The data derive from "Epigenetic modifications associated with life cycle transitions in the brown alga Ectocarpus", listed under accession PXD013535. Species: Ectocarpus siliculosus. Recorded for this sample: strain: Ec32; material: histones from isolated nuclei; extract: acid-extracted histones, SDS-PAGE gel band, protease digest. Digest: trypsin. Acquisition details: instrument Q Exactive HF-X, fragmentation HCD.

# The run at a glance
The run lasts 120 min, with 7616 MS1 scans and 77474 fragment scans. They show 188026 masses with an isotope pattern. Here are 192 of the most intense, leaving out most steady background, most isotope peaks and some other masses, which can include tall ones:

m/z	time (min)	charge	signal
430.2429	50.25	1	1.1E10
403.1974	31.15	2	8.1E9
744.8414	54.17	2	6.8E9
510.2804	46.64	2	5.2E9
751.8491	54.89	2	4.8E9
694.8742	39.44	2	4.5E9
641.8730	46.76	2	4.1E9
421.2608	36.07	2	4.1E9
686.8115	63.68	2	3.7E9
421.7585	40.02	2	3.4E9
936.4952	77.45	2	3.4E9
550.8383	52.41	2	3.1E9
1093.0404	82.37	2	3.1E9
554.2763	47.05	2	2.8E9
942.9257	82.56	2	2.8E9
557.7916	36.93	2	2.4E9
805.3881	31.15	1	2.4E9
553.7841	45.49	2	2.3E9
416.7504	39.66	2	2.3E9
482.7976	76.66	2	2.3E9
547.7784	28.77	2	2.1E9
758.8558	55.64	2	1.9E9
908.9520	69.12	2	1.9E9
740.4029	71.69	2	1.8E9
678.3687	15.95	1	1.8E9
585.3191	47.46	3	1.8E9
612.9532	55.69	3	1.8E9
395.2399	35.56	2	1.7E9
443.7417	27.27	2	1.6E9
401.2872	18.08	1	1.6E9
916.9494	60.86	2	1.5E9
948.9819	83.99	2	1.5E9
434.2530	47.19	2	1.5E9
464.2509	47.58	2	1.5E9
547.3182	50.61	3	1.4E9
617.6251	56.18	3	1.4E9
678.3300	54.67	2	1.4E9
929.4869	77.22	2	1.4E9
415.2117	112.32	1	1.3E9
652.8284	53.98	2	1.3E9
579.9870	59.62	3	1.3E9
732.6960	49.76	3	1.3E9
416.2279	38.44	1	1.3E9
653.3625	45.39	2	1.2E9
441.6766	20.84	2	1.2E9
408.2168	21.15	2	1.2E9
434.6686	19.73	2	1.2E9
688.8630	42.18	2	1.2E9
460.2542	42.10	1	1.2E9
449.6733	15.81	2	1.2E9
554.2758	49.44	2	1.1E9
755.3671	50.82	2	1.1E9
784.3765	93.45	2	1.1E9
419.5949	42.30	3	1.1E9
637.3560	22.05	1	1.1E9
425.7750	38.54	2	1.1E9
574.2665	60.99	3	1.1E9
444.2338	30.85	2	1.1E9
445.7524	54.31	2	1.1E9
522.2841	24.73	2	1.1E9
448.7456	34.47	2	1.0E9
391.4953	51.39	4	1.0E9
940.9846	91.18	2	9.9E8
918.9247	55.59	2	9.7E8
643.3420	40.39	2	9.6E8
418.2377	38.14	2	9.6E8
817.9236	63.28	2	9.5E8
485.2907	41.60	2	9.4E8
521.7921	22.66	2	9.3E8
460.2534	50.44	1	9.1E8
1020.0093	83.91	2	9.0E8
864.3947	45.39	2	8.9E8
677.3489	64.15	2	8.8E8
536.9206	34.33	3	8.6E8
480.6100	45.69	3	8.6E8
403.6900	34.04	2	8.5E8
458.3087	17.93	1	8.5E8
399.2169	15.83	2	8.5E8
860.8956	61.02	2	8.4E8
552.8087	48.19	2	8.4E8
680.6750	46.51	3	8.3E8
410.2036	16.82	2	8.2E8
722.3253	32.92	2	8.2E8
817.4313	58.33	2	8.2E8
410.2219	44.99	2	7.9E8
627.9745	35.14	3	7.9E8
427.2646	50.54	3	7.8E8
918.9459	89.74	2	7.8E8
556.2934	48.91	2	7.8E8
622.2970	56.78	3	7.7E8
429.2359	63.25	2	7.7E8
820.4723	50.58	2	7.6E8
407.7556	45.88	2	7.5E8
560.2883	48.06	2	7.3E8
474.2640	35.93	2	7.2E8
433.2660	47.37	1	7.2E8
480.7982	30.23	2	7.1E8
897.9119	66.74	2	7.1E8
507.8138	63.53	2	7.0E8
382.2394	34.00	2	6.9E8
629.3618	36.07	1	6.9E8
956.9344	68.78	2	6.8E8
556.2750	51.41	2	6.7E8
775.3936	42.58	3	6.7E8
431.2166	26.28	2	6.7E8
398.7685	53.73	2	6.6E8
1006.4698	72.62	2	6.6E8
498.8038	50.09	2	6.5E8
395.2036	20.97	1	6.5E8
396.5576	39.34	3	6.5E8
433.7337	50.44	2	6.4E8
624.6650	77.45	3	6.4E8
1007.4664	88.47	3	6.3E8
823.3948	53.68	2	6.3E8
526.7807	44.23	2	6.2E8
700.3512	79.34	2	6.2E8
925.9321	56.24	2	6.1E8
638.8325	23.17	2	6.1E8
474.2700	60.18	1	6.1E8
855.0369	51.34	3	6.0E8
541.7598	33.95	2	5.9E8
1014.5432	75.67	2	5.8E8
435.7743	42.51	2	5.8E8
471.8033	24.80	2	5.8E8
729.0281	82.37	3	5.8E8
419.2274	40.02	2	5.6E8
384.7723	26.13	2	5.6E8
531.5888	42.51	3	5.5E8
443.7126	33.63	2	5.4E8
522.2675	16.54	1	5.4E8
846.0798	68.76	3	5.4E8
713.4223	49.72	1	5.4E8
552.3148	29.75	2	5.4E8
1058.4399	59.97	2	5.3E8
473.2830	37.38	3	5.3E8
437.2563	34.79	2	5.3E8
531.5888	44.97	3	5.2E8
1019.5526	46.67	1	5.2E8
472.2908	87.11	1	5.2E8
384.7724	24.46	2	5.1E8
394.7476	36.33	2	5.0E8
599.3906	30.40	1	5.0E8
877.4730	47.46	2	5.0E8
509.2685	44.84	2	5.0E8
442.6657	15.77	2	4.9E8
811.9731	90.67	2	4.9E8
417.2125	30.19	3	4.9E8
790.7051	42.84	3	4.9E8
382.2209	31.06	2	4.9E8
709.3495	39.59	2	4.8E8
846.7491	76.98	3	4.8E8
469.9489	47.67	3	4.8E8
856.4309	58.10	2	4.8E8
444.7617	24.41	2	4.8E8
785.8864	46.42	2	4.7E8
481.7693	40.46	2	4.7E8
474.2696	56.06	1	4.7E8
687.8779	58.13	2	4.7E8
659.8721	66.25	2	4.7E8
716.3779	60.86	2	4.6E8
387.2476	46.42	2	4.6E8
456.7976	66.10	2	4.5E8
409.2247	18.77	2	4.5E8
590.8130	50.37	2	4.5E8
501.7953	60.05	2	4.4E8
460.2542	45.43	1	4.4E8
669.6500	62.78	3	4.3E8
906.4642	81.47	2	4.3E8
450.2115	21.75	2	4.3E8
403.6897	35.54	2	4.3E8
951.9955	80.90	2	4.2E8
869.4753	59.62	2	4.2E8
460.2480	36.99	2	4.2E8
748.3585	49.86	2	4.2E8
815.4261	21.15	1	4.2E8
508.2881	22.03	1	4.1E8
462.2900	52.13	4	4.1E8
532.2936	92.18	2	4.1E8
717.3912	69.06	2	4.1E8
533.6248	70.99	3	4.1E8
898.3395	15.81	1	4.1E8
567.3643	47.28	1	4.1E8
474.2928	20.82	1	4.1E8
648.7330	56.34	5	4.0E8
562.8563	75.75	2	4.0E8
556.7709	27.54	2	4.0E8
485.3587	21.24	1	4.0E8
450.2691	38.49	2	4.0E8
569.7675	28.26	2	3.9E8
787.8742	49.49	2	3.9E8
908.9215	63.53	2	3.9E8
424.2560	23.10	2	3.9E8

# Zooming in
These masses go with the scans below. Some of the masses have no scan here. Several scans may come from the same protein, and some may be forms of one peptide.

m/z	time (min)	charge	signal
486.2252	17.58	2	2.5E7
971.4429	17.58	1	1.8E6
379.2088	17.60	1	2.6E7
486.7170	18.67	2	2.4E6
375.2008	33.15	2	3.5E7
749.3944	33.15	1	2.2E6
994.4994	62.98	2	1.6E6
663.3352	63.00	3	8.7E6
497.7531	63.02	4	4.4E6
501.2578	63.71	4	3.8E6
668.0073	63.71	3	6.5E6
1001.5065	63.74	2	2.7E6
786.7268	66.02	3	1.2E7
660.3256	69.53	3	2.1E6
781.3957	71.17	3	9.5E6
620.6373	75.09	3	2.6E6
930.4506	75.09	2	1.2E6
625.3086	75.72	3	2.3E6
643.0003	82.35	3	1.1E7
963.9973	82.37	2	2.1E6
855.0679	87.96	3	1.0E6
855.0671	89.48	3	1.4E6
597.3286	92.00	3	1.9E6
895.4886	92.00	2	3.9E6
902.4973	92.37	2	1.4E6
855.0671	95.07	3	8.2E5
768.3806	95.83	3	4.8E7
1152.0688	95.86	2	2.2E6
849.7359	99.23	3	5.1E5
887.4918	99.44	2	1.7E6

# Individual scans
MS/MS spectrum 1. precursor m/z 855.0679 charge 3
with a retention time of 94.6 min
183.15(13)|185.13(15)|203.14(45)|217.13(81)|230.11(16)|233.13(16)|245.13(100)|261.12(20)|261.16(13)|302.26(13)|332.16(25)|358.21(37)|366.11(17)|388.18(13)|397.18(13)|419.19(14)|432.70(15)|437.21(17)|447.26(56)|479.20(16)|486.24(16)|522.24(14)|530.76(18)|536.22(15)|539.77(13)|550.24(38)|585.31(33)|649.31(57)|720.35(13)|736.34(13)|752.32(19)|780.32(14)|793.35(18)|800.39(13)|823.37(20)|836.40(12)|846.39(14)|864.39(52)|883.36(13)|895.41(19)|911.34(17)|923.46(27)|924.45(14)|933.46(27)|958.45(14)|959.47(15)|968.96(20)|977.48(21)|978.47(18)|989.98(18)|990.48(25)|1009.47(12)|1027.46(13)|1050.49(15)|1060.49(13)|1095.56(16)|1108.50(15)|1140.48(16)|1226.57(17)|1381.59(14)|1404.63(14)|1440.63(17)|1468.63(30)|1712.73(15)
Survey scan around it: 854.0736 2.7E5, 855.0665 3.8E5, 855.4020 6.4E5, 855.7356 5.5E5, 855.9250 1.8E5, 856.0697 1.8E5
Rank 1: LAMM[Dioxidation]AVSGALTQMAM[Oxidation]FGHGYPFLA (about even, 50%) or LAM[Dioxidation]MAVSGALTQMAM[Oxidation]FGHGYPFLA (about even, 40%)
Peaks accounted for (best match):
649.31: b6
447.26: y4
864.39: b9
203.14: y2
550.24: b5
358.21: int. PFL
1468.63: y13-17
977.48: b10
793.35: b8
366.11: int. AMM[Dioxidation]
1226.57: y11
479.20: b4
185.13: b2
959.47: b10-18
846.39: b9-18
522.24: a5
736.34: b7
836.40: a9

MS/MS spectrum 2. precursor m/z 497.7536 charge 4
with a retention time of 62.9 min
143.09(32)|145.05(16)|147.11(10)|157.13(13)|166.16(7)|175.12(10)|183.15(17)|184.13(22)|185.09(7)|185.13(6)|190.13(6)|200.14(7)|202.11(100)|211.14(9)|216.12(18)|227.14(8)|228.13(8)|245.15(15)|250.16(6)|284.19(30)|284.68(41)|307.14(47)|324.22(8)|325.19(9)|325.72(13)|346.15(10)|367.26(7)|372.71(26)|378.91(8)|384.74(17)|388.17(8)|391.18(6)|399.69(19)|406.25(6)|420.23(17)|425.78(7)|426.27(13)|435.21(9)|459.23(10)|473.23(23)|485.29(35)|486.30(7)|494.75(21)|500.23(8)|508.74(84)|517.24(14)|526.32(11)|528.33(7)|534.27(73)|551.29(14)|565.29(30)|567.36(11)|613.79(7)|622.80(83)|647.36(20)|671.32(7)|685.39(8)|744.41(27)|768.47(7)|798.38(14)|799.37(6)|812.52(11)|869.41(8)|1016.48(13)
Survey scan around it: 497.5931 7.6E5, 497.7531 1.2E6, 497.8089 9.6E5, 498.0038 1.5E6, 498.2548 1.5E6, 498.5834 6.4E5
Rank 1: KDREPGDFALDPLNLC[Carbamidomethyl]K (almost certain, 99%)
Peaks accounted for:
508.74: b9^2
622.80: b11^2
534.27: y4
307.14: y2
565.29: b10^2
744.41: y6
372.71: y6^2
473.23: b8^2
647.36: y5
399.69: b7^2
420.23: y3
183.15: int. PL-28
798.38: b7
517.24: y4-17
1016.48: b9
157.13: int. AL-28
147.11: y1
325.19: int. PLN
211.14: int. PL
500.23: b9-17^2
388.17: int. NLC[Carbamidomethyl]
228.13: int. LN
200.14: int. LN-28
671.32: b12^2
613.79: b11-18^2
185.13: int. AL
391.18: b7-17^2

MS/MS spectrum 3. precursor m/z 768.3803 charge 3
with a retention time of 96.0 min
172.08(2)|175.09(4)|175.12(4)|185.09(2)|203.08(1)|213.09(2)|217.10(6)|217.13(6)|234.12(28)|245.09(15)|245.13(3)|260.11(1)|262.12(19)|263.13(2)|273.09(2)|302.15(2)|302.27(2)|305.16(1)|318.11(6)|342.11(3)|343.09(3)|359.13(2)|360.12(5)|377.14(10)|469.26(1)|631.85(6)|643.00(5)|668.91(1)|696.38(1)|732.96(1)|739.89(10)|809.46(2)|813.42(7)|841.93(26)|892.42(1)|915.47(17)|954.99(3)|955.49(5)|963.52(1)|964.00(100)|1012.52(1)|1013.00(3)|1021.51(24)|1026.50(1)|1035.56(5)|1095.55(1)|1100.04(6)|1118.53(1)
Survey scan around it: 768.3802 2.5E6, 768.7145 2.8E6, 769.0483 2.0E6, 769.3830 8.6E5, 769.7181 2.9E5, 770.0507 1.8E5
Rank 1: NFDPFGFSEARPENLLFFR (almost certain, 99%)
Peaks accounted for:
964.00: y16^2
234.12: a2
841.93: y14^2
1021.51: y17^2
262.12: b2
915.47: y15^2
245.09: b2-17
739.89: y12^2
377.14: b3
813.42: y13^2
217.13: int. PF-28
631.85: y10^2
1035.56: y8
955.49: y16-18^2 isotope
643.00: y16^3
360.12: b3-17
175.12: y1
1013.00: y17-17^2
954.99: y16-18^2
245.13: int. PF
359.13: b3-18
809.46: y6
213.09: int. DP
302.15: int. PFG
185.09: int. DP-28
696.38: y11^2
469.26: y3
305.16: y2-17

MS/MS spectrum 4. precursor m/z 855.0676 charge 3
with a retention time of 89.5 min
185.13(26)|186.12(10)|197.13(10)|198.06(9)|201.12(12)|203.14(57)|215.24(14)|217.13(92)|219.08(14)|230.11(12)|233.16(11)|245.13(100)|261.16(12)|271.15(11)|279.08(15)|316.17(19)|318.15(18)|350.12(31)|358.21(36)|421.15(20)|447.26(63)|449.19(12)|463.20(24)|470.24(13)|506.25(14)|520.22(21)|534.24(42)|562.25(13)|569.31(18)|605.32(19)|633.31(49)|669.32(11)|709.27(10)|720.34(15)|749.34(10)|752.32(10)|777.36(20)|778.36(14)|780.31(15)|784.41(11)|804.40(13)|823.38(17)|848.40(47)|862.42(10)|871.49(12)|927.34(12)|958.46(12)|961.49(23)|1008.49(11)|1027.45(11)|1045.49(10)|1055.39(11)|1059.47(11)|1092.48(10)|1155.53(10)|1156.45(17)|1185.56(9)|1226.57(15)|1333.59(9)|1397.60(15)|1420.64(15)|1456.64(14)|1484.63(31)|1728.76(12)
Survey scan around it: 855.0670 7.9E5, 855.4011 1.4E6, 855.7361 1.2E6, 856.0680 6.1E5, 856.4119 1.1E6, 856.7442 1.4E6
Rank 1: LAMM[Oxidation]AVSGALTQMAM[Dioxidation]FGHGYPFLA (more likely than not, 75%) or LAMM[Oxidation]AVSGALTQM[Dioxidation]AMFGHGYPFLA (less likely, 10%)
Peaks accounted for (best match):
447.26: y4
203.14: y2
633.31: b6
848.40: b9
534.24: b5
358.21: int. PFL
1484.63: y13-17
350.12: int. AMM[Oxidation]
185.13: b2
463.20: b4
961.49: b10
777.36: b8
605.32: a6
316.17: b3
318.15: int. M[Oxidation]AV
569.31: b6-64
720.34: b7
804.40: y7
470.24: b5-64
1008.49: y9
784.41: b9-64

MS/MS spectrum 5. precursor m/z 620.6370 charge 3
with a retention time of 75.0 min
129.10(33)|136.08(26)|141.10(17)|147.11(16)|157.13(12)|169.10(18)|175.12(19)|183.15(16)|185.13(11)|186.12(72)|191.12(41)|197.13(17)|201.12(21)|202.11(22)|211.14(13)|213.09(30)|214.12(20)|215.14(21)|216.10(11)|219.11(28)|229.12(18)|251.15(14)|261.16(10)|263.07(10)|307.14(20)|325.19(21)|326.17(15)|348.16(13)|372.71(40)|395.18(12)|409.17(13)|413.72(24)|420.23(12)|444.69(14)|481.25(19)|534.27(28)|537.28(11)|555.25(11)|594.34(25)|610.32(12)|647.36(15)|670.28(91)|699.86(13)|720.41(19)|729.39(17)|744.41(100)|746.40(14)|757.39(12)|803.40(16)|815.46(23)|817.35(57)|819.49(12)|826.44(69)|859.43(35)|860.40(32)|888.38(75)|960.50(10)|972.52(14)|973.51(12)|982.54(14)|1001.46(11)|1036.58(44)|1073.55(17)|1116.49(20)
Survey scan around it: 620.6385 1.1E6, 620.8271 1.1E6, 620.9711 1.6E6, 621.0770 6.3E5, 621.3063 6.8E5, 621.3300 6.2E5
Against scan 2, this peptide measures about 128.10 Da lighter. Recurring here: that scan's y1, y2, y3, y4, y5, y6 and y6^2. Shifted by that mass, divided by the ion's charge: that scan's b7 to 670.28 (b6 here), b8^2 to 409.17 (b7^2 here), b9 to 888.38 (b8 here), b9^2 to 444.69 (b8^2 here).
Rank 1: DREPGDFALDPLNLC[Carbamidomethyl]K (almost certain, 99%)
Peaks accounted for:
744.41: y6
670.28: b6
888.38: b8
817.35: b7
372.71: y6^2
859.43: y7
129.10: y1-18
534.27: y4
325.19: int. PLN
307.14: y2
1116.49: b10
147.11: y1
647.36: y5
326.17: int. LDP
972.52: y8
444.69: b8^2
409.17: b7^2
420.23: y3
555.25: b5
1001.46: b9

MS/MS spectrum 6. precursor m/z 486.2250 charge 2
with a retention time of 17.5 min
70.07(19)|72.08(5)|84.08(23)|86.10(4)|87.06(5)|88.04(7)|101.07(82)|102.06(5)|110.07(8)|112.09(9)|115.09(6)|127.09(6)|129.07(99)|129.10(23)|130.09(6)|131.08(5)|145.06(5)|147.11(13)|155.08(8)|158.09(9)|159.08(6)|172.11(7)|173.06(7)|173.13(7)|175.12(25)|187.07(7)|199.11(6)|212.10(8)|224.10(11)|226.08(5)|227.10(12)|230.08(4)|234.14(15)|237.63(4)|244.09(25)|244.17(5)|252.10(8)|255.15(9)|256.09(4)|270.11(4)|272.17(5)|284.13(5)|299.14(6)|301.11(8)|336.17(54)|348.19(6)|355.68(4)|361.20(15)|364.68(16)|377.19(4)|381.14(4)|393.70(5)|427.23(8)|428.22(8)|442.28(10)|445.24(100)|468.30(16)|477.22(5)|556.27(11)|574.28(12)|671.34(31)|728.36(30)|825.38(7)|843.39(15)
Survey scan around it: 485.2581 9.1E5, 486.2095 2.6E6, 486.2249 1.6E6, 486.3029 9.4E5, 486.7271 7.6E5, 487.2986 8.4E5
Rank 1: GADGPEPNSK (almost certain, 99%)
Peaks accounted for:
445.24: y4
129.07: b2
101.07: a2
336.17: y6^2
671.34: y6
728.36: y7
244.09: b3
129.10: y1-18
84.08: K-17 immonium
70.07: P immonium
364.68: y7^2
843.39: y8
234.14: y2
147.11: y1
227.10: int. PE
574.28: y5
556.27: y5-18
155.08: int. GP
427.23: y4-18
212.10: int. PN
428.22: y4-17
301.11: b4
187.07: int. AD
88.04: D immonium
173.06: int. DG
825.38: y8-18
299.14: int. PNS
127.09: int. GP-28
199.11: int. PE-28
348.19: y3
130.09: y1-17
159.08: int. AD-28
145.06: int. DG-28
477.22: parent-18^2
102.06: E immonium
87.06: N immonium
226.08: b3-18
355.68: y7-18^2
270.11: int. DGP

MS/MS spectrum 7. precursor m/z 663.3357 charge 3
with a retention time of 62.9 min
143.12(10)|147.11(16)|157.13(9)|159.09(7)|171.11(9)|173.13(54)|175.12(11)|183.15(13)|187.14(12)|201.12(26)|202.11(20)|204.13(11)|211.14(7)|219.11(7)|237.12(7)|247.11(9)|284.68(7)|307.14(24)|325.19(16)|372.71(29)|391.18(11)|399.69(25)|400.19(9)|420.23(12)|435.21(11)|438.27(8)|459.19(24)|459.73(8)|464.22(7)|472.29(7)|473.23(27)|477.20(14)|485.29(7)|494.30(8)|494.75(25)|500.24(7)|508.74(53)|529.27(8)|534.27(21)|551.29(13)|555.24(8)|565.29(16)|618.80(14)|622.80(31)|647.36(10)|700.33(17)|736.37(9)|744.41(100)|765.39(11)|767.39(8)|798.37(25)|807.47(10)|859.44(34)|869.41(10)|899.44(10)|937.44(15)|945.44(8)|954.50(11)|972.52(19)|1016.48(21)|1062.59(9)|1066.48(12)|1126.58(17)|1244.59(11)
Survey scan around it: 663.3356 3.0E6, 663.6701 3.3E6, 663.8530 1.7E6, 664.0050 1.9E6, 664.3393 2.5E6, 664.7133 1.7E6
The same neutral mass as scan 2, at another charge and at about the same time. The peaks in common include scan 2's b11^2, y1, y2, y3, y4, y5, y6 and y6^2.
Rank 1: KDREPGDFALDPLNLC[Carbamidomethyl]K (almost certain, 99%)
Peaks accounted for:
744.41: y6
508.74: b9^2
859.44: y7
622.80: b11^2
372.71: y6^2
473.23: b8^2
798.37: b7
399.69: b7^2
307.14: y2
534.27: y4
1016.48: b9
972.52: y8
565.29: b10^2
325.19: int. PLN
147.11: y1
183.15: int. PL-28
420.23: y3
391.18: b7-17^2
1244.59: b11
647.36: y5
438.27: int. PLNL
945.44: b8
529.27: b4
219.11: int. FA
500.24: b9-17^2
464.22: b8-18^2
211.14: int. PL

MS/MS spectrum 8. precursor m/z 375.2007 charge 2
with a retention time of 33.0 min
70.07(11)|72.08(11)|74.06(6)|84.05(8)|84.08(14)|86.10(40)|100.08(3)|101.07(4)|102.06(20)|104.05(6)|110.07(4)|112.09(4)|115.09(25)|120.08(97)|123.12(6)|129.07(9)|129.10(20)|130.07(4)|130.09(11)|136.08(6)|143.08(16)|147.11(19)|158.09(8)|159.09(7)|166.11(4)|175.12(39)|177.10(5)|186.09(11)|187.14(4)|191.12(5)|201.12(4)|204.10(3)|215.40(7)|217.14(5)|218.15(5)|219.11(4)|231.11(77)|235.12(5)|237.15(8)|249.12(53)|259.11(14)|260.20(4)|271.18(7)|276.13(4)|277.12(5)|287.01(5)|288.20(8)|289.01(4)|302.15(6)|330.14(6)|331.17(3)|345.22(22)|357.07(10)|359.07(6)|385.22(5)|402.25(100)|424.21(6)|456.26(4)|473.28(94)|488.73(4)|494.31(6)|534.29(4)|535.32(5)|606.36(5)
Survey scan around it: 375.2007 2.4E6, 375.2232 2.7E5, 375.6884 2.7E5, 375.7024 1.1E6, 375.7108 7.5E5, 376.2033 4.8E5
Rank 1: EFAGGLR (almost certain, 99%)
Peaks accounted for:
402.25: y4
120.08: F immonium
473.28: y5
249.12: a2
86.10: L/I immonium
175.12: y1
345.22: y3
102.06: a1
259.11: b2-18
129.07: int. AG
288.20: y2
84.05: E-18 immonium
158.09: y1-17
237.15: y5^2
271.18: y2-17
330.14: b3-18
277.12: b2
385.22: y4-17
191.12: int. FA-28
219.11: int. FA
101.07: int. AG-28
276.13: int. FAG
456.26: y5-17
112.09: R-17 immonium

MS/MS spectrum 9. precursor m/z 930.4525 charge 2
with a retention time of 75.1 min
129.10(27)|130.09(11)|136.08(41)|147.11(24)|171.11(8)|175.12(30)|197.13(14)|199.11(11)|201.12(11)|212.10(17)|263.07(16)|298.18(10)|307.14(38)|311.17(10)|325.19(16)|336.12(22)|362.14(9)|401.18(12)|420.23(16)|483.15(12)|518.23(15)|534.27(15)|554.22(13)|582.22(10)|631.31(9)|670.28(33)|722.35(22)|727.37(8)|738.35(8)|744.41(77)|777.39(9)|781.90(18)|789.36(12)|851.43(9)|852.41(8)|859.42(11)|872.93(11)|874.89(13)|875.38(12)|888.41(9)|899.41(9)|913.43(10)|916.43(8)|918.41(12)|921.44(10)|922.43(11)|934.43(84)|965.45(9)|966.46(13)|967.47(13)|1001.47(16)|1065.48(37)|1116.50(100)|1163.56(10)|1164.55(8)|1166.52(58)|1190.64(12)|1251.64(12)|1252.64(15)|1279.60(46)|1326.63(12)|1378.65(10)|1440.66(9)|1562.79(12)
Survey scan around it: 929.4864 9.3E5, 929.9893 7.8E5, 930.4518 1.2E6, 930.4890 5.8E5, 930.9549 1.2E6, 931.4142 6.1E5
Same neutral mass as scan 5, in a different charge state and at about the same time. Shared peaks include scan 5's b6, b9, b10, y1, y2, y3, y4 and y6.
Rank 1: DREPGDFALDPLNLC[Carbamidomethyl]K (almost certain, 99%)
Peaks accounted for:
1116.50: b10
744.41: y6
307.14: y2
670.28: b6
129.10: y1-18
147.11: y1
325.19: int. PLN
1001.47: b9
420.23: y3
534.27: y4
1190.64: y10
1326.63: b12
401.18: b3
130.09: y1-17
872.93: y15^2
921.44: parent-18^2
1440.66: b13
777.39: b14^2
727.37: y6-17

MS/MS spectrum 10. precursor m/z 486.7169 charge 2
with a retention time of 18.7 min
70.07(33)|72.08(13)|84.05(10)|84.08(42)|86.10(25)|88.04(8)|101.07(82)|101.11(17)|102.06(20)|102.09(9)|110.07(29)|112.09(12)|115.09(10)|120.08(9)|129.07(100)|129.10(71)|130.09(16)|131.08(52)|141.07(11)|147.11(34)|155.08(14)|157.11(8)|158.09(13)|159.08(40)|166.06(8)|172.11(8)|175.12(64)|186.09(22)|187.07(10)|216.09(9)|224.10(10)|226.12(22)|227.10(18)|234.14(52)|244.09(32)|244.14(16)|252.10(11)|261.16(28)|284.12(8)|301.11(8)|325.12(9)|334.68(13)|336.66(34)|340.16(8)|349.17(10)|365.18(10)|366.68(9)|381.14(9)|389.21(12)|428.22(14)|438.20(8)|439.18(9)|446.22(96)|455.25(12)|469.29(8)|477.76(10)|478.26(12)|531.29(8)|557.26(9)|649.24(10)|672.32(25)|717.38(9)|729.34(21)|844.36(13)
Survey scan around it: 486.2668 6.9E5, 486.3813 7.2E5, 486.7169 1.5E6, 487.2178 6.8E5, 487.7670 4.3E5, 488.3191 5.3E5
Against scan 6, the neutral mass is about 0.98 Da heavier. The peaks in common include that scan's b2, b3, b4, y1 and y2. Moved by the same mass, divided by the ion's charge: that scan's y3 to 349.17, y4 to 446.22, y6 to 672.32, y6^2 to 336.66, y7 to 729.34.
Rank 1: GADGPEPN[Deamidated]SK (almost certain, 99%)
Peaks accounted for:
129.07: b2
446.22: y4
101.07: a2
129.10: y1-18
234.14: y2
84.08: K-17 immonium
159.08: int. AD-28
147.11: y1
336.66: y6^2
70.07: P immonium
244.09: b3
672.32: y6
729.34: y7
102.06: E immonium
227.10: int. PE
101.11: K immonium
130.09: y1-17
428.22: y4-18
155.08: int. GP
844.36: y8
84.05: E-18 immonium
187.07: int. AD
365.18: y7^2
349.17: y3
439.18: int. PEPN[Deamidated]
557.26: y5-18
88.04: D immonium
301.11: b4
284.12: int. GPE

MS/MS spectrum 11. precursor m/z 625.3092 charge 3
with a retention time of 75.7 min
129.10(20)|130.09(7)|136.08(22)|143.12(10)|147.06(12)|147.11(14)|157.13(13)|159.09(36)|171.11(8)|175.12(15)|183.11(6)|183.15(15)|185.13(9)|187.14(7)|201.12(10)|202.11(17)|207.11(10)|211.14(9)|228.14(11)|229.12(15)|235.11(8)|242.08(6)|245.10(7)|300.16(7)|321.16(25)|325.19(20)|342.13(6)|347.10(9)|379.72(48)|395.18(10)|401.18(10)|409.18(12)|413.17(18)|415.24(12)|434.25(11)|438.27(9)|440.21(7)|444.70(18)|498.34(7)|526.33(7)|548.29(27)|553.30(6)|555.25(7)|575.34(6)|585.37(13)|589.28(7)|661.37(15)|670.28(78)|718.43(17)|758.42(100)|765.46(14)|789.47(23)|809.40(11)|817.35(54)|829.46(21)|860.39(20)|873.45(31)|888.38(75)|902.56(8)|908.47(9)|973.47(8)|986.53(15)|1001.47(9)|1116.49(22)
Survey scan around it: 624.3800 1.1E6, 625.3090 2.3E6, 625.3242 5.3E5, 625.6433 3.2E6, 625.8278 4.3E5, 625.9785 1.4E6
Against scan 9, this peptide measures about 14.02 Da heavier. The peaks in common include scan 9's b3, b6, b9, b10 and y1. Shifted by that mass: that scan's y2 to 321.16, y3 to 434.25, y4 to 548.29, y6 to 758.42.
Rank 1: DREPGDFALDPLNLC[Propionamide]K (highly likely, 90%)
Peaks accounted for:
758.42: y6
670.28: b6
888.38: b8
817.35: b7
379.72: y6^2
873.45: y7
548.29: y4
321.16: y2
1116.49: b10
860.39: a8
325.19: int. PLN
129.10: y1-18
444.70: b8^2
183.15: int. PL-28
986.53: y8
661.37: y5
229.12: int. LD
147.11: y1
157.13: int. AL-28
409.18: b7^2
228.14: int. LN
434.25: y3
401.18: b3
201.12: int. LD-28
211.14: int. PL
438.27: int. PLNL
185.13: int. AL
1001.47: b9
973.47: a9
555.25: b5
440.21: int. DPLN
130.09: y1-17
300.16: int. ALD

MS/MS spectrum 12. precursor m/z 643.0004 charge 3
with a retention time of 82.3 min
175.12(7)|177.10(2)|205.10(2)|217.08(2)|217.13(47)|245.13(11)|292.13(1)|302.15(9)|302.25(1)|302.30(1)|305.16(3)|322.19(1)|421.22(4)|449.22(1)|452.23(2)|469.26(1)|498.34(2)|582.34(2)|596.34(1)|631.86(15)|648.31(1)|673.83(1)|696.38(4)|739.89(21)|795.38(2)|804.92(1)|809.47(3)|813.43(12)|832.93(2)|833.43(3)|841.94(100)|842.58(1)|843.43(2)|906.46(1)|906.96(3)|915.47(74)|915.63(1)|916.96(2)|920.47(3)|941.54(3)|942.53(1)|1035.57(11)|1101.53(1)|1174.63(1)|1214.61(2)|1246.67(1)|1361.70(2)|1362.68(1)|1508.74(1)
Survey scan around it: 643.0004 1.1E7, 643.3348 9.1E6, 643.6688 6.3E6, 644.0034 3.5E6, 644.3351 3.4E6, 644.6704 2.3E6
Against scan 3, the neutral mass is about 376.14 Da lighter. Shared peaks include that scan's y6, y8, y10^2, y11^2, y12^2, y13^2, y14^2 and y15^2.
Rank 1: PFGFSEARPENLLFFR (almost certain, 99%)
Peaks accounted for:
841.94: y14^2
915.47: y15^2
217.13: a2
739.89: y12^2
631.86: y10^2
813.43: y13^2
1035.57: y8
245.13: b2
302.15: b3
175.12: y1
421.22: a4
696.38: y11^2
833.43: y14-17^2
906.96: y15-17^2
305.16: y2-17
809.47: y6
582.34: y4
452.23: y3-17
217.08: int. SE
177.10: int. FG-28
205.10: int. FG
469.26: y3
906.46: y15-18^2
322.19: y2
596.34: y9^2
449.22: b4
804.92: y13-17^2
292.13: int. GFS

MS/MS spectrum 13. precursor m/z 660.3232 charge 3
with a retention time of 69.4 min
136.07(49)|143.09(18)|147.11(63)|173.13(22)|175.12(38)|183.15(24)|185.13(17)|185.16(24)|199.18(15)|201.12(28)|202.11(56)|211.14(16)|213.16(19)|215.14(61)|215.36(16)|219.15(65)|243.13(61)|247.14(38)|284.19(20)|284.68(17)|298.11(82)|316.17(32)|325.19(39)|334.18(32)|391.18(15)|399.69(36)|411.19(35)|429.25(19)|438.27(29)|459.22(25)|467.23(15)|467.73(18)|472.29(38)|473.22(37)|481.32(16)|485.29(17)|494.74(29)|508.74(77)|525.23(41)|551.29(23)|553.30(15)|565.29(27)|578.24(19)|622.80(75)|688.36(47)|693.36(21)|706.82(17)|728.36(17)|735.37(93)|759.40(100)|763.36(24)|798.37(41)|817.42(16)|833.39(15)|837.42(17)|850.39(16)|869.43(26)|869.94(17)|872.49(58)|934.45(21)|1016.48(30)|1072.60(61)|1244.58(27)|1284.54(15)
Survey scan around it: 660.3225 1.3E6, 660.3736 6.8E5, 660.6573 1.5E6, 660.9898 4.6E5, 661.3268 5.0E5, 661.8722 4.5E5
Compared with scan 7, this peptide measures about 9.04 Da lighter. Shared peaks include that scan's b7^2, b8^2, b9, b9^2, b10^2, b11, b11^2 and y1. Shifted by that mass: that scan's y2 to 298.11, y3 to 411.19, y4 to 525.23, y6 to 735.37, y7 to 850.39.
Rank 1: KDREPGDFALDPLNLC[Trioxidation]K (highly likely, 90%)
Peaks accounted for:
735.37: y6
298.11: y2
508.74: b9^2
622.80: b11^2
147.11: y1
798.37: b7
525.23: y4
325.19: int. PLN
473.22: b8^2
399.69: b7^2
411.19: y3
1016.48: b9
438.27: int. PLNL
1244.58: b11
565.29: b10^2
850.39: y7
391.18: b7-17^2

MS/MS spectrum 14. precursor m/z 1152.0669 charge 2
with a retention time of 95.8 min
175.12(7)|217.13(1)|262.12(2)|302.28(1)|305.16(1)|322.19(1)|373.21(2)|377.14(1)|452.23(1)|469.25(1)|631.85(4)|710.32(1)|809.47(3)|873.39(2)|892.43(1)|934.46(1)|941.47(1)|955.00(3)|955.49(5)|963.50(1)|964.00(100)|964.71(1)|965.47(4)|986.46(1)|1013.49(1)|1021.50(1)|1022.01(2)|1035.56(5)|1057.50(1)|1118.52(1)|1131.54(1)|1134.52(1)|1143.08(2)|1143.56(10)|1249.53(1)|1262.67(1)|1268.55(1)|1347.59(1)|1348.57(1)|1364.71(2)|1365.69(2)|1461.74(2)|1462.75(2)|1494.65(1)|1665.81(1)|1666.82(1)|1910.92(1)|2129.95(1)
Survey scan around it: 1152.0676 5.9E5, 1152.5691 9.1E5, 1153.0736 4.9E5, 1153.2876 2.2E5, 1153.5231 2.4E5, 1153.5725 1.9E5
Same neutral mass as scan 3, at another charge and at about the same time. The peaks in common include scan 3's b3, y1, y3, y6, y8, y10^2, y16^2 and y17^2.
Rank 1: NFDPFGFSEARPENLLFFR (highly likely, 90%)
Peaks accounted for:
964.00: y16^2
1143.56: parent-17^2
175.12: y1
1035.56: y8
955.49: y16-17^2
631.85: y10^2
809.47: y6
955.00: y16-18^2
1022.01: y17^2 isotope
262.12: b2
1462.75: y12-17 isotope
1461.74: y12-17
469.25: y3
1494.65: b13
322.19: y2
305.16: y2-17
1021.50: y17^2
452.23: y3-17
377.14: b3

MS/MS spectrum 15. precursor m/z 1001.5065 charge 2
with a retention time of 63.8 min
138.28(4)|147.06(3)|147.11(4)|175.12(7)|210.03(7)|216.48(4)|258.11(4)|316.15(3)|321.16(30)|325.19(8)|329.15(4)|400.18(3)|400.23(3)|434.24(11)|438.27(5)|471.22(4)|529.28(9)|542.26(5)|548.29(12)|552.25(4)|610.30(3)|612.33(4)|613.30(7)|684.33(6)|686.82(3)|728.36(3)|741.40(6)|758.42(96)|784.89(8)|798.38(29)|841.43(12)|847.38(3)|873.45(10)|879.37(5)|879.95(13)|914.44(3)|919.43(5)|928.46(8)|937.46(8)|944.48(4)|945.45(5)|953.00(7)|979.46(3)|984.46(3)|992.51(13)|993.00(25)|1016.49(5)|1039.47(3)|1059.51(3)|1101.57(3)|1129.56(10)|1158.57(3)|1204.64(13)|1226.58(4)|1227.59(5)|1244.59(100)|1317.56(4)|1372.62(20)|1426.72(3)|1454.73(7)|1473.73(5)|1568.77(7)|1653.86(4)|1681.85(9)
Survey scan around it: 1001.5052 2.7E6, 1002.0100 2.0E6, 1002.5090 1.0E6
Relative to scan 2, the neutral mass is about 14.01 Da heavier. Recurring here: that scan's b7, b9 and y1. Shifted by that mass: scan 2's y2 to 321.16, y3 to 434.24, y4 to 548.29, y6 to 758.42.
Rank 1: KDREPGDFALDPLNLC[Propionamide]K (highly likely, 90%)
Peaks accounted for:
1244.59: b11
758.42: y6
321.16: y2
798.38: b7
993.00: parent-17^2
1204.64: y10
879.95: y15^2
548.29: y4
841.43: b15^2
434.24: y3
873.45: y7
1129.56: b10
529.28: b4
1681.85: b15
928.46: b16^2
937.46: y16^2
784.89: b14^2
325.19: int. PLN
1454.73: b13
1568.77: b14
741.40: y6-17
438.27: int. PLNL
1016.49: b9
945.45: b8
1473.73: y13
1227.59: b11-18 isotope
147.11: y1
1226.58: b11-18
1653.86: a15
400.23: b3
1101.57: a10

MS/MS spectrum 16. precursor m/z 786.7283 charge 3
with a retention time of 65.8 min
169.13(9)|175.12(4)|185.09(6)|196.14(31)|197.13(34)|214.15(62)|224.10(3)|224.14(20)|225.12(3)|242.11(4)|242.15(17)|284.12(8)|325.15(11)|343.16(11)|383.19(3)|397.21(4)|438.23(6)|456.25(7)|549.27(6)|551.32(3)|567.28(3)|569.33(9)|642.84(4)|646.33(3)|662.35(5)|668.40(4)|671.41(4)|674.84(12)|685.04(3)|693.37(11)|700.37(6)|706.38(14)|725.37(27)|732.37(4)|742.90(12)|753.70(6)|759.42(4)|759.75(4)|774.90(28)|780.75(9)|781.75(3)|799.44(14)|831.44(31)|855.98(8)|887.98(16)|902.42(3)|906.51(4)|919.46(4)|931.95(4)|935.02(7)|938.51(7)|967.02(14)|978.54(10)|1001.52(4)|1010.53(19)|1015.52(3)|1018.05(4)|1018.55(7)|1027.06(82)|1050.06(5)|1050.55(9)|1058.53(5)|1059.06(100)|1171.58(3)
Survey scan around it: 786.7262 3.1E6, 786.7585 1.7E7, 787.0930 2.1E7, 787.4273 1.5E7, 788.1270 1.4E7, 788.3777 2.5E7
Rank 1: VPGEIYQDVSVLDAHNVM[Oxidation]VEK (highly likely, 90%)
Peaks accounted for:
197.13: b2
169.13: a2
753.70: y20^3
931.95: y16^2
383.19: b4
1171.58: y10
902.42: b8

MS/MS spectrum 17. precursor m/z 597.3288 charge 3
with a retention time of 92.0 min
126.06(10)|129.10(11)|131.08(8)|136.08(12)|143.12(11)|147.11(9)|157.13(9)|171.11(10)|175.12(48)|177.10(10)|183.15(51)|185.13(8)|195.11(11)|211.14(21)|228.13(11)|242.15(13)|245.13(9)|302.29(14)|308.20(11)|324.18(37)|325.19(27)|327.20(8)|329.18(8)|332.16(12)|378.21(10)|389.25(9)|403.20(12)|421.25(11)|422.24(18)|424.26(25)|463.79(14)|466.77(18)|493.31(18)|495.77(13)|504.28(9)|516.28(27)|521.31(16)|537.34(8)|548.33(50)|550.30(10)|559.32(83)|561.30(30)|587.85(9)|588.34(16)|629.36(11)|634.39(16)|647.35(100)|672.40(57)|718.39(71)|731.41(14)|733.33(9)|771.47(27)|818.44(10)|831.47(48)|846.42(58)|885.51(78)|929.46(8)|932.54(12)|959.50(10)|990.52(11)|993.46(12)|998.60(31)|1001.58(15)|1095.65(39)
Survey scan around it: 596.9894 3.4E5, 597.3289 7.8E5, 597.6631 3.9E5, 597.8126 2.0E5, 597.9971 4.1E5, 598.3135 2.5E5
Rank 1: IAM[Oxidation]LAIC[Carbamidomethyl]GLIAPEFVR (almost certain, 99%)
Peaks accounted for:
647.35: y5
718.39: y6
846.42: b8
831.47: y7
175.12: y1
324.18: y5^2
516.28: b5
1001.58: y9
403.20: int. AM[Oxidation]LA
332.16: b3
629.36: b6
421.25: y3
550.30: y4
959.50: b9
157.13: a2
185.13: b2

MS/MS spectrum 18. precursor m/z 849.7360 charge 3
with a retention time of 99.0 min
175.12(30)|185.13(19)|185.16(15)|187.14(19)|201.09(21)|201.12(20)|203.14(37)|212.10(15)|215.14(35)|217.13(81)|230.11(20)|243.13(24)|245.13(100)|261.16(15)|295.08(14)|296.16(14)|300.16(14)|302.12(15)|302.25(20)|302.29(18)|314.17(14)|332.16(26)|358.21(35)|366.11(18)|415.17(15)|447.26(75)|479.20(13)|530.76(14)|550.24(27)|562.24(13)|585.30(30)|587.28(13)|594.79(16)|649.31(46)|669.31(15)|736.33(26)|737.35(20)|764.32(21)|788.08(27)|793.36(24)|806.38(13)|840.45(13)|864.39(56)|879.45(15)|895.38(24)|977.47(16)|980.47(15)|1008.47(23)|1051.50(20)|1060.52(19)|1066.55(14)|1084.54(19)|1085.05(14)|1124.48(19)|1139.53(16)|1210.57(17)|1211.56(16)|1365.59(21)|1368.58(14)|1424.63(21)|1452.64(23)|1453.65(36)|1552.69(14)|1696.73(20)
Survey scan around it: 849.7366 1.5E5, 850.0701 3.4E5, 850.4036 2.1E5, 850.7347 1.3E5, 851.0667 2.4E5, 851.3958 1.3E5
Rank 1: LAM[Oxidation]M[Oxidation]AVSGALTQMAMFGHGYPFLA (almost certain, 99%)
Peaks accounted for:
447.26: y4
864.39: b9
649.31: b6
203.14: y2
1453.65: y13-17 isotope
358.21: int. PFL
585.30: b6-64
550.24: b5
332.16: b3
736.33: b7
793.36: b8
1452.64: y13-17
185.13: b2
1060.52: b11-18
366.11: int. AM[Oxidation]M[Oxidation]
1210.57: y11
1139.53: y10
977.47: b10
415.17: int. GHGY
1552.69: y14-18
479.20: b4

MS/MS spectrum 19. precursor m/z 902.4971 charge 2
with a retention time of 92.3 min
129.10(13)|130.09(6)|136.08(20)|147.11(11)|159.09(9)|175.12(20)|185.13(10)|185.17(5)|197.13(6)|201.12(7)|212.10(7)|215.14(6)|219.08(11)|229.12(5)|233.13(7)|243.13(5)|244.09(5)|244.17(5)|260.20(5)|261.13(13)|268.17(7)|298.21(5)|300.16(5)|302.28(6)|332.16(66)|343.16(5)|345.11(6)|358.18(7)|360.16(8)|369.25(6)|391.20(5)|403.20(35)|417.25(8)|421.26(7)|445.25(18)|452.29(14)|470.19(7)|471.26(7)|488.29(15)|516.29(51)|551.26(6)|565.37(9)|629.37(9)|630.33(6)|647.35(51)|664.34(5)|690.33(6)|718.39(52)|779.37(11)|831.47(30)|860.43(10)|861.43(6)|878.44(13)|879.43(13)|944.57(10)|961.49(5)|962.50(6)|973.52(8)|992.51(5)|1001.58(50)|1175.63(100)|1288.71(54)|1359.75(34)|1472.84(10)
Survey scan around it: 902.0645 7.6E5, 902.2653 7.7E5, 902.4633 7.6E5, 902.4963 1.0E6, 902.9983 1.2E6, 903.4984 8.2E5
Against scan 17, the neutral mass is about 14.02 Da heavier. The peaks in common include that scan's b5, b6, y1, y3, y5, y6, y7 and y9. Shifted by that mass: scan 17's b8 to 860.43, b9 to 973.52.
Rank 1: IAM[Oxidation]LAIC[Propionamide]GLIAPEFVR (highly likely, 90%)
Peaks accounted for:
1175.63: y10
332.16: b3
1288.71: y11
718.39: y6
516.29: b5
647.35: y5
1001.58: y9
403.20: int. AM[Oxidation]LA
1359.75: y12
831.47: y7
175.12: y1
445.25: b4
488.29: a5
452.29: b5-64
261.13: int. M[Oxidation]L
219.08: int. AM[Oxidation]
1472.84: y13
944.57: y8
185.13: b2
860.43: b8
629.37: b6
565.37: b6-64
973.52: b9
417.25: a4
233.13: int. M[Oxidation]L-28
421.26: y3
268.17: b3-64
298.21: int. LAI

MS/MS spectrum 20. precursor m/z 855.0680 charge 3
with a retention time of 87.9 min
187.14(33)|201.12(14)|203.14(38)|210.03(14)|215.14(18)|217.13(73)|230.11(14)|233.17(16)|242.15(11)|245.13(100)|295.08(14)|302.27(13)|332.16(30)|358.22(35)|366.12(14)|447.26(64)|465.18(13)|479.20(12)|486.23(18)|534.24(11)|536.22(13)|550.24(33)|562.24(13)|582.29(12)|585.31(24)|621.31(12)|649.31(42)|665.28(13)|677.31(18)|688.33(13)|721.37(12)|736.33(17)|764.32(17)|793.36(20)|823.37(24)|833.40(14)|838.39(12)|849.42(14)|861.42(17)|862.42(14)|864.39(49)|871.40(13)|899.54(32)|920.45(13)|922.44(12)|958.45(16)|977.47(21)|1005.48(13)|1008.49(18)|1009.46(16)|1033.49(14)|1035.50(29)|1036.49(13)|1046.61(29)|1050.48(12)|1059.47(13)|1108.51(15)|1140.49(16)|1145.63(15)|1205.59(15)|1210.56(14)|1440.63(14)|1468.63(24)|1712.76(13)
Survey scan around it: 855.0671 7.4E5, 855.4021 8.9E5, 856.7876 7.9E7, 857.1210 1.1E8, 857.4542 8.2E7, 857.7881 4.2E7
Rank 1: LAMM[Dioxidation]AVSGALTQM[Oxidation]AMFGHGYPFLA (about even, 45%) or LAM[Dioxidation]MAVSGALTQM[Oxidation]AMFGHGYPFLA (about even, 40%)
Peaks accounted for (best match):
447.26: y4
864.39: b9
649.31: b6
203.14: y2
550.24: b5
1468.63: y13-17
977.47: b10
793.36: b8
1008.49: y9
861.42: y8
736.33: b7
1210.56: y11
465.18: int. MM[Dioxidation]AV
479.20: b4
621.31: a6
242.15: int. GAL

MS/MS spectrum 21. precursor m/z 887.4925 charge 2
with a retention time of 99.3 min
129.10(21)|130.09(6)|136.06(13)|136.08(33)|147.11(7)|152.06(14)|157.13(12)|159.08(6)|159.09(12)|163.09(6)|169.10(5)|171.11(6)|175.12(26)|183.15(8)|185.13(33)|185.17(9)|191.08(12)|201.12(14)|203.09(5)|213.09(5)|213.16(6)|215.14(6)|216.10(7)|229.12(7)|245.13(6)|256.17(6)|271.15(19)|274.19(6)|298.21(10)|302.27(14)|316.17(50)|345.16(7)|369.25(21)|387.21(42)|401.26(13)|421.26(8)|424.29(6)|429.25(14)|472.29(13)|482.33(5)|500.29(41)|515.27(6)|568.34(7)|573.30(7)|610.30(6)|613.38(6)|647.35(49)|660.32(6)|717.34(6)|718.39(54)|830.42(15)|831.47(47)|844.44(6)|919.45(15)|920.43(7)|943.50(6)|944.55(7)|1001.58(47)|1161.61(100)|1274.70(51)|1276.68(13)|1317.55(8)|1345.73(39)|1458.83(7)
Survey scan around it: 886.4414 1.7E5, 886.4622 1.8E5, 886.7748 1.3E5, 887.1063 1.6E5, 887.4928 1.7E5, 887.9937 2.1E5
Compared with scan 17, this peptide measures about 15.99 Da lighter. Recurring here: that scan's b2, y1, y3, y5, y6, y7 and y9. Shifted by that mass: that scan's b3 to 316.17, b5 to 500.29, b6 to 613.38, b8 to 830.42.
Rank 1: IAMLAIC[Carbamidomethyl]GLIAPEFVR (almost certain, 99%)
Peaks accounted for:
1161.61: y10
718.39: y6
1274.70: y11
316.17: b3
647.35: y5
831.47: y7
1001.58: y9
387.21: int. AMLA
500.29: b5
1345.73: y12
185.13: b2
175.12: y1
830.42: b8
429.25: b4
401.26: a4
157.13: a2
298.21: int. LAI
421.26: y3
1458.83: y13
944.55: y8
345.16: int. AIC[Carbamidomethyl]
171.11: int. GL
274.19: y2
613.38: b6
245.13: int. ML
203.09: int. AM
169.10: int. AP

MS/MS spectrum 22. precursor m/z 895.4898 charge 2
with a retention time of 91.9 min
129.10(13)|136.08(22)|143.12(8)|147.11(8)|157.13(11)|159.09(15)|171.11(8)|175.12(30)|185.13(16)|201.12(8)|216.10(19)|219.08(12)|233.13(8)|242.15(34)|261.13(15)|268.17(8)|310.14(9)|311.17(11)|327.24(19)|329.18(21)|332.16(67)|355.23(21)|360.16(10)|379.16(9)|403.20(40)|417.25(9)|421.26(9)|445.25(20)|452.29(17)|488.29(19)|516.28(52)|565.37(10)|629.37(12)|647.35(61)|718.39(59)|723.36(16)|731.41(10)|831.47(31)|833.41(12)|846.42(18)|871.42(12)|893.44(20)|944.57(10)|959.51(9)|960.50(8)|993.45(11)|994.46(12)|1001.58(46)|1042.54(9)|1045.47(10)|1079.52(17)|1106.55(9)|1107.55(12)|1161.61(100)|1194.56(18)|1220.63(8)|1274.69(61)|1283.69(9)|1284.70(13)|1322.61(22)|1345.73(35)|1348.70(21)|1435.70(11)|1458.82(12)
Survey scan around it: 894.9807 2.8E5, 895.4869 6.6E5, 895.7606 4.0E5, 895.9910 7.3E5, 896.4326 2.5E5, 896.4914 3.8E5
Same neutral mass as scan 17, in a different charge state and at about the same time. Recurring here: that scan's b8, b9, y1, y3, y5, y6, y7 and y9.
Rank 1: IAM[Oxidation]LAIC[Carbamidomethyl]GLIAPEFVR (almost certain, 99%)
Peaks accounted for:
1161.61: y10
332.16: b3
1274.69: y11
647.35: y5
718.39: y6
516.28: b5
1001.58: y9
403.20: int. AM[Oxidation]LA
1345.73: y12
831.47: y7
175.12: y1
445.25: b4
488.29: a5
846.42: b8
452.29: b5-64
185.13: b2
261.13: int. M[Oxidation]L
219.08: int. AM[Oxidation]
1458.82: y13
629.37: b6
157.13: a2
565.37: b6-64
944.57: y8
421.26: y3
959.51: b9
417.25: a4
268.17: b3-64
143.12: int. GL-28
233.13: int. M[Oxidation]L-28
171.11: int. GL
Looks chimeric with: ALGLIQDWGIAFQSDR, 2+, precursor 895.47. Ions: b3 242.15, b4 355.23, y8 893.44, y10 1194.56, y11 1322.61, y12 1435.70

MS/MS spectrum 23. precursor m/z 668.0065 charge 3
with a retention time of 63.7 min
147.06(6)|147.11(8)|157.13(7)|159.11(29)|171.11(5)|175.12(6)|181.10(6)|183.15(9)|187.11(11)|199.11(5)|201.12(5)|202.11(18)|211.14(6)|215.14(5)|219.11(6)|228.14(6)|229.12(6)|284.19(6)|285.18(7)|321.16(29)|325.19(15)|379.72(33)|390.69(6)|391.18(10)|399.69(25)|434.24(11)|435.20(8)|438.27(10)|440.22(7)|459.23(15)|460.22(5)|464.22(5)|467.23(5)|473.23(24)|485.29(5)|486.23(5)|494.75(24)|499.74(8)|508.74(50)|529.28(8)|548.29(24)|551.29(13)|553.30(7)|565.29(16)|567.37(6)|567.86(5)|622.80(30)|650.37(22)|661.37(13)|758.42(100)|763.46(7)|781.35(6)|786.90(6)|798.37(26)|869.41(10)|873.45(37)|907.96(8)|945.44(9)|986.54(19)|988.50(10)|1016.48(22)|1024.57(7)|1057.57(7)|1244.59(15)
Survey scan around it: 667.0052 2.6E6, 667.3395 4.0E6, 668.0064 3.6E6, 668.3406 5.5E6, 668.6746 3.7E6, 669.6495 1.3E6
Same neutral mass as scan 15, in a different charge state and at about the same time. Shared peaks include scan 15's b9, b11, y1, y2, y3, y4, y6 and y7.
Rank 1: KDREPGDFALDPLNLC[Propionamide]K (highly likely, 90%)
Peaks accounted for:
758.42: y6
508.74: b9^2
873.45: y7
379.72: y6^2
622.80: b11^2
321.16: y2
798.37: b7
399.69: b7^2
473.23: b8^2
548.29: y4
1016.48: b9
986.54: y8
565.29: b10^2
325.19: int. PLN
1244.59: b11
661.37: y5
434.24: y3
391.18: b7-17^2
438.27: int. PLNL
945.44: b8
183.15: int. PL-28
529.28: b4
499.74: b9-18^2
147.11: y1
1057.57: y9
440.22: int. DPLN
228.14: int. LN
390.69: b7-18^2
219.11: int. FA
781.35: b7-17
211.14: int. PL
229.12: int. LD
464.22: b8-18^2
201.12: int. LD-28

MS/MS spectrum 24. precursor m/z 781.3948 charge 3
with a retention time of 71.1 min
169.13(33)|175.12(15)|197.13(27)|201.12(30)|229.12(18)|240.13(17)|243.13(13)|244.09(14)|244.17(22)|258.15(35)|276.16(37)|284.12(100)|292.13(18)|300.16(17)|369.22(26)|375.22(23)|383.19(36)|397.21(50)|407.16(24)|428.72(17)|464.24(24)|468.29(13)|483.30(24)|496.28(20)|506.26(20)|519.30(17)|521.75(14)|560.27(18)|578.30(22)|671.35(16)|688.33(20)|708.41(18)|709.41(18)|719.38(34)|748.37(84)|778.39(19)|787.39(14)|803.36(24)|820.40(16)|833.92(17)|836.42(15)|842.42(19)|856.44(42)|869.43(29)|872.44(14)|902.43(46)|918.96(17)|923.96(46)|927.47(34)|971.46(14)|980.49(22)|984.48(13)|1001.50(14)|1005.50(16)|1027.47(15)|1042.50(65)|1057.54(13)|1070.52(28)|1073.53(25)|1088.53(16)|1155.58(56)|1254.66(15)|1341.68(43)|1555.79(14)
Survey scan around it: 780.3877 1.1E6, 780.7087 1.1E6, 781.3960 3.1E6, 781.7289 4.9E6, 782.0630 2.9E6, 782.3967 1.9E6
Compared with scan 16, the neutral mass is about 16.00 Da lighter. Shared peaks include scan 16's b2, b4 and b8. Moved by the same mass, divided by the ion's charge: scan 16's y10 to 1155.58, y16^2 to 923.96, y20^3 to 748.37.
Rank 1: VPGEIYQDVSVLDAHNVMVEK (highly likely, 95%)
Peaks accounted for:
284.12: int. PGE
748.37: y20^3
1042.50: y9
1155.58: y10
397.21: int. PGEI
902.43: b8
923.96: y16^2
1341.68: y12
856.44: y7
276.16: y2
383.19: b4
258.15: y2-18
719.38: y6
927.47: y8
169.13: a2
201.12: int. LD-28
869.43: b16^2
1070.52: b10-18
197.13: b2
1073.53: y19^2
464.24: y8^2
407.16: int. YQD
375.22: y3
980.49: y17^2
578.30: y10^2
496.28: b5
688.33: int. PGEIYQ
842.42: y15^2
778.39: y14^2
229.12: int. LD
292.13: int. YQ
560.27: int. PGEIY
300.16: int. GEI
428.72: y7^2
918.96: b17^2
671.35: y12^2
1088.53: b10
1254.66: y11
244.09: int. QD
521.75: y9^2
1001.50: b9
787.39: b7
243.13: int. EI
984.48: b18^2

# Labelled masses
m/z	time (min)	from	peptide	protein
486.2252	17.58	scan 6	GADGPEPNSK	LHCP30
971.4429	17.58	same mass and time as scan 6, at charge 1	GADGPEPNSK	LHCP30
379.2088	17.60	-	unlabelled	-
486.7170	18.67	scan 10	GADGPEPN[Deamidated]SK	LHCP30
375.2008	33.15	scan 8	EFAGGLR	LHCP30
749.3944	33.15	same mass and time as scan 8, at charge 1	EFAGGLR	LHCP30
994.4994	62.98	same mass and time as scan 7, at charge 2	KDREPGDFALDPLNLC[Carbamidomethyl]K	LHCP30
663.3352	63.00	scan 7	KDREPGDFALDPLNLC[Carbamidomethyl]K	LHCP30
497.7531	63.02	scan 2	KDREPGDFALDPLNLC[Carbamidomethyl]K	LHCP30
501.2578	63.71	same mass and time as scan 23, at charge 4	KDREPGDFALDPLNLC[Propionamide]K	LHCP30
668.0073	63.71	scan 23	KDREPGDFALDPLNLC[Propionamide]K	LHCP30
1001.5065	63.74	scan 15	KDREPGDFALDPLNLC[Propionamide]K	LHCP30
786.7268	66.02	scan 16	VPGEIYQDVSVLDAHNVM[Oxidation]VEK	LHCP30
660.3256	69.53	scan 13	KDREPGDFALDPLNLC[Trioxidation]K	LHCP30
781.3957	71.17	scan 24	VPGEIYQDVSVLDAHNVMVEK	LHCP30
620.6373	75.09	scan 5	DREPGDFALDPLNLC[Carbamidomethyl]K	LHCP30
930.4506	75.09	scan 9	DREPGDFALDPLNLC[Carbamidomethyl]K	LHCP30
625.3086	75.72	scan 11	DREPGDFALDPLNLC[Propionamide]K	LHCP30
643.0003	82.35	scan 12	PFGFSEARPENLLFFR	LHCP30
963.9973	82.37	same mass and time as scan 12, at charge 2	PFGFSEARPENLLFFR	LHCP30
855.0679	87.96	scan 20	LAMM[Dioxidation]AVSGALTQM[Oxidation]AMFGHGYPFLA (site uncertain)	LHCP30
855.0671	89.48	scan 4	LAMM[Oxidation]AVSGALTQMAM[Dioxidation]FGHGYPFLA (site uncertain)	LHCP30
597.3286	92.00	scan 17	IAM[Oxidation]LAIC[Carbamidomethyl]GLIAPEFVR	LHCP30
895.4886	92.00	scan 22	IAM[Oxidation]LAIC[Carbamidomethyl]GLIAPEFVR	LHCP30
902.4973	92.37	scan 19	IAM[Oxidation]LAIC[Propionamide]GLIAPEFVR	LHCP30
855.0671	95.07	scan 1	LAMM[Dioxidation]AVSGALTQMAM[Oxidation]FGHGYPFLA (site uncertain)	LHCP30
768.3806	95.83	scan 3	NFDPFGFSEARPENLLFFR	LHCP30
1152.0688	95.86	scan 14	NFDPFGFSEARPENLLFFR	LHCP30
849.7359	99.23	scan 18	LAM[Oxidation]M[Oxidation]AVSGALTQMAMFGHGYPFLA	LHCP30
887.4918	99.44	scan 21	IAMLAIC[Carbamidomethyl]GLIAPEFVR	LHCP30

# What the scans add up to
- Scans 1, 2, 3, 4, 5, 6, 7, 8, 9, 10, 11, 12, 13, 14, 15, 16, 17, 18, 19, 20, 21, 22, 23 and 24: 9 peptides of Light harvesting complex protein (LHCP30, D7FQJ9). These scans cover residues 39-74, 83-119, 146-162 and 180-203 of its 203 residues.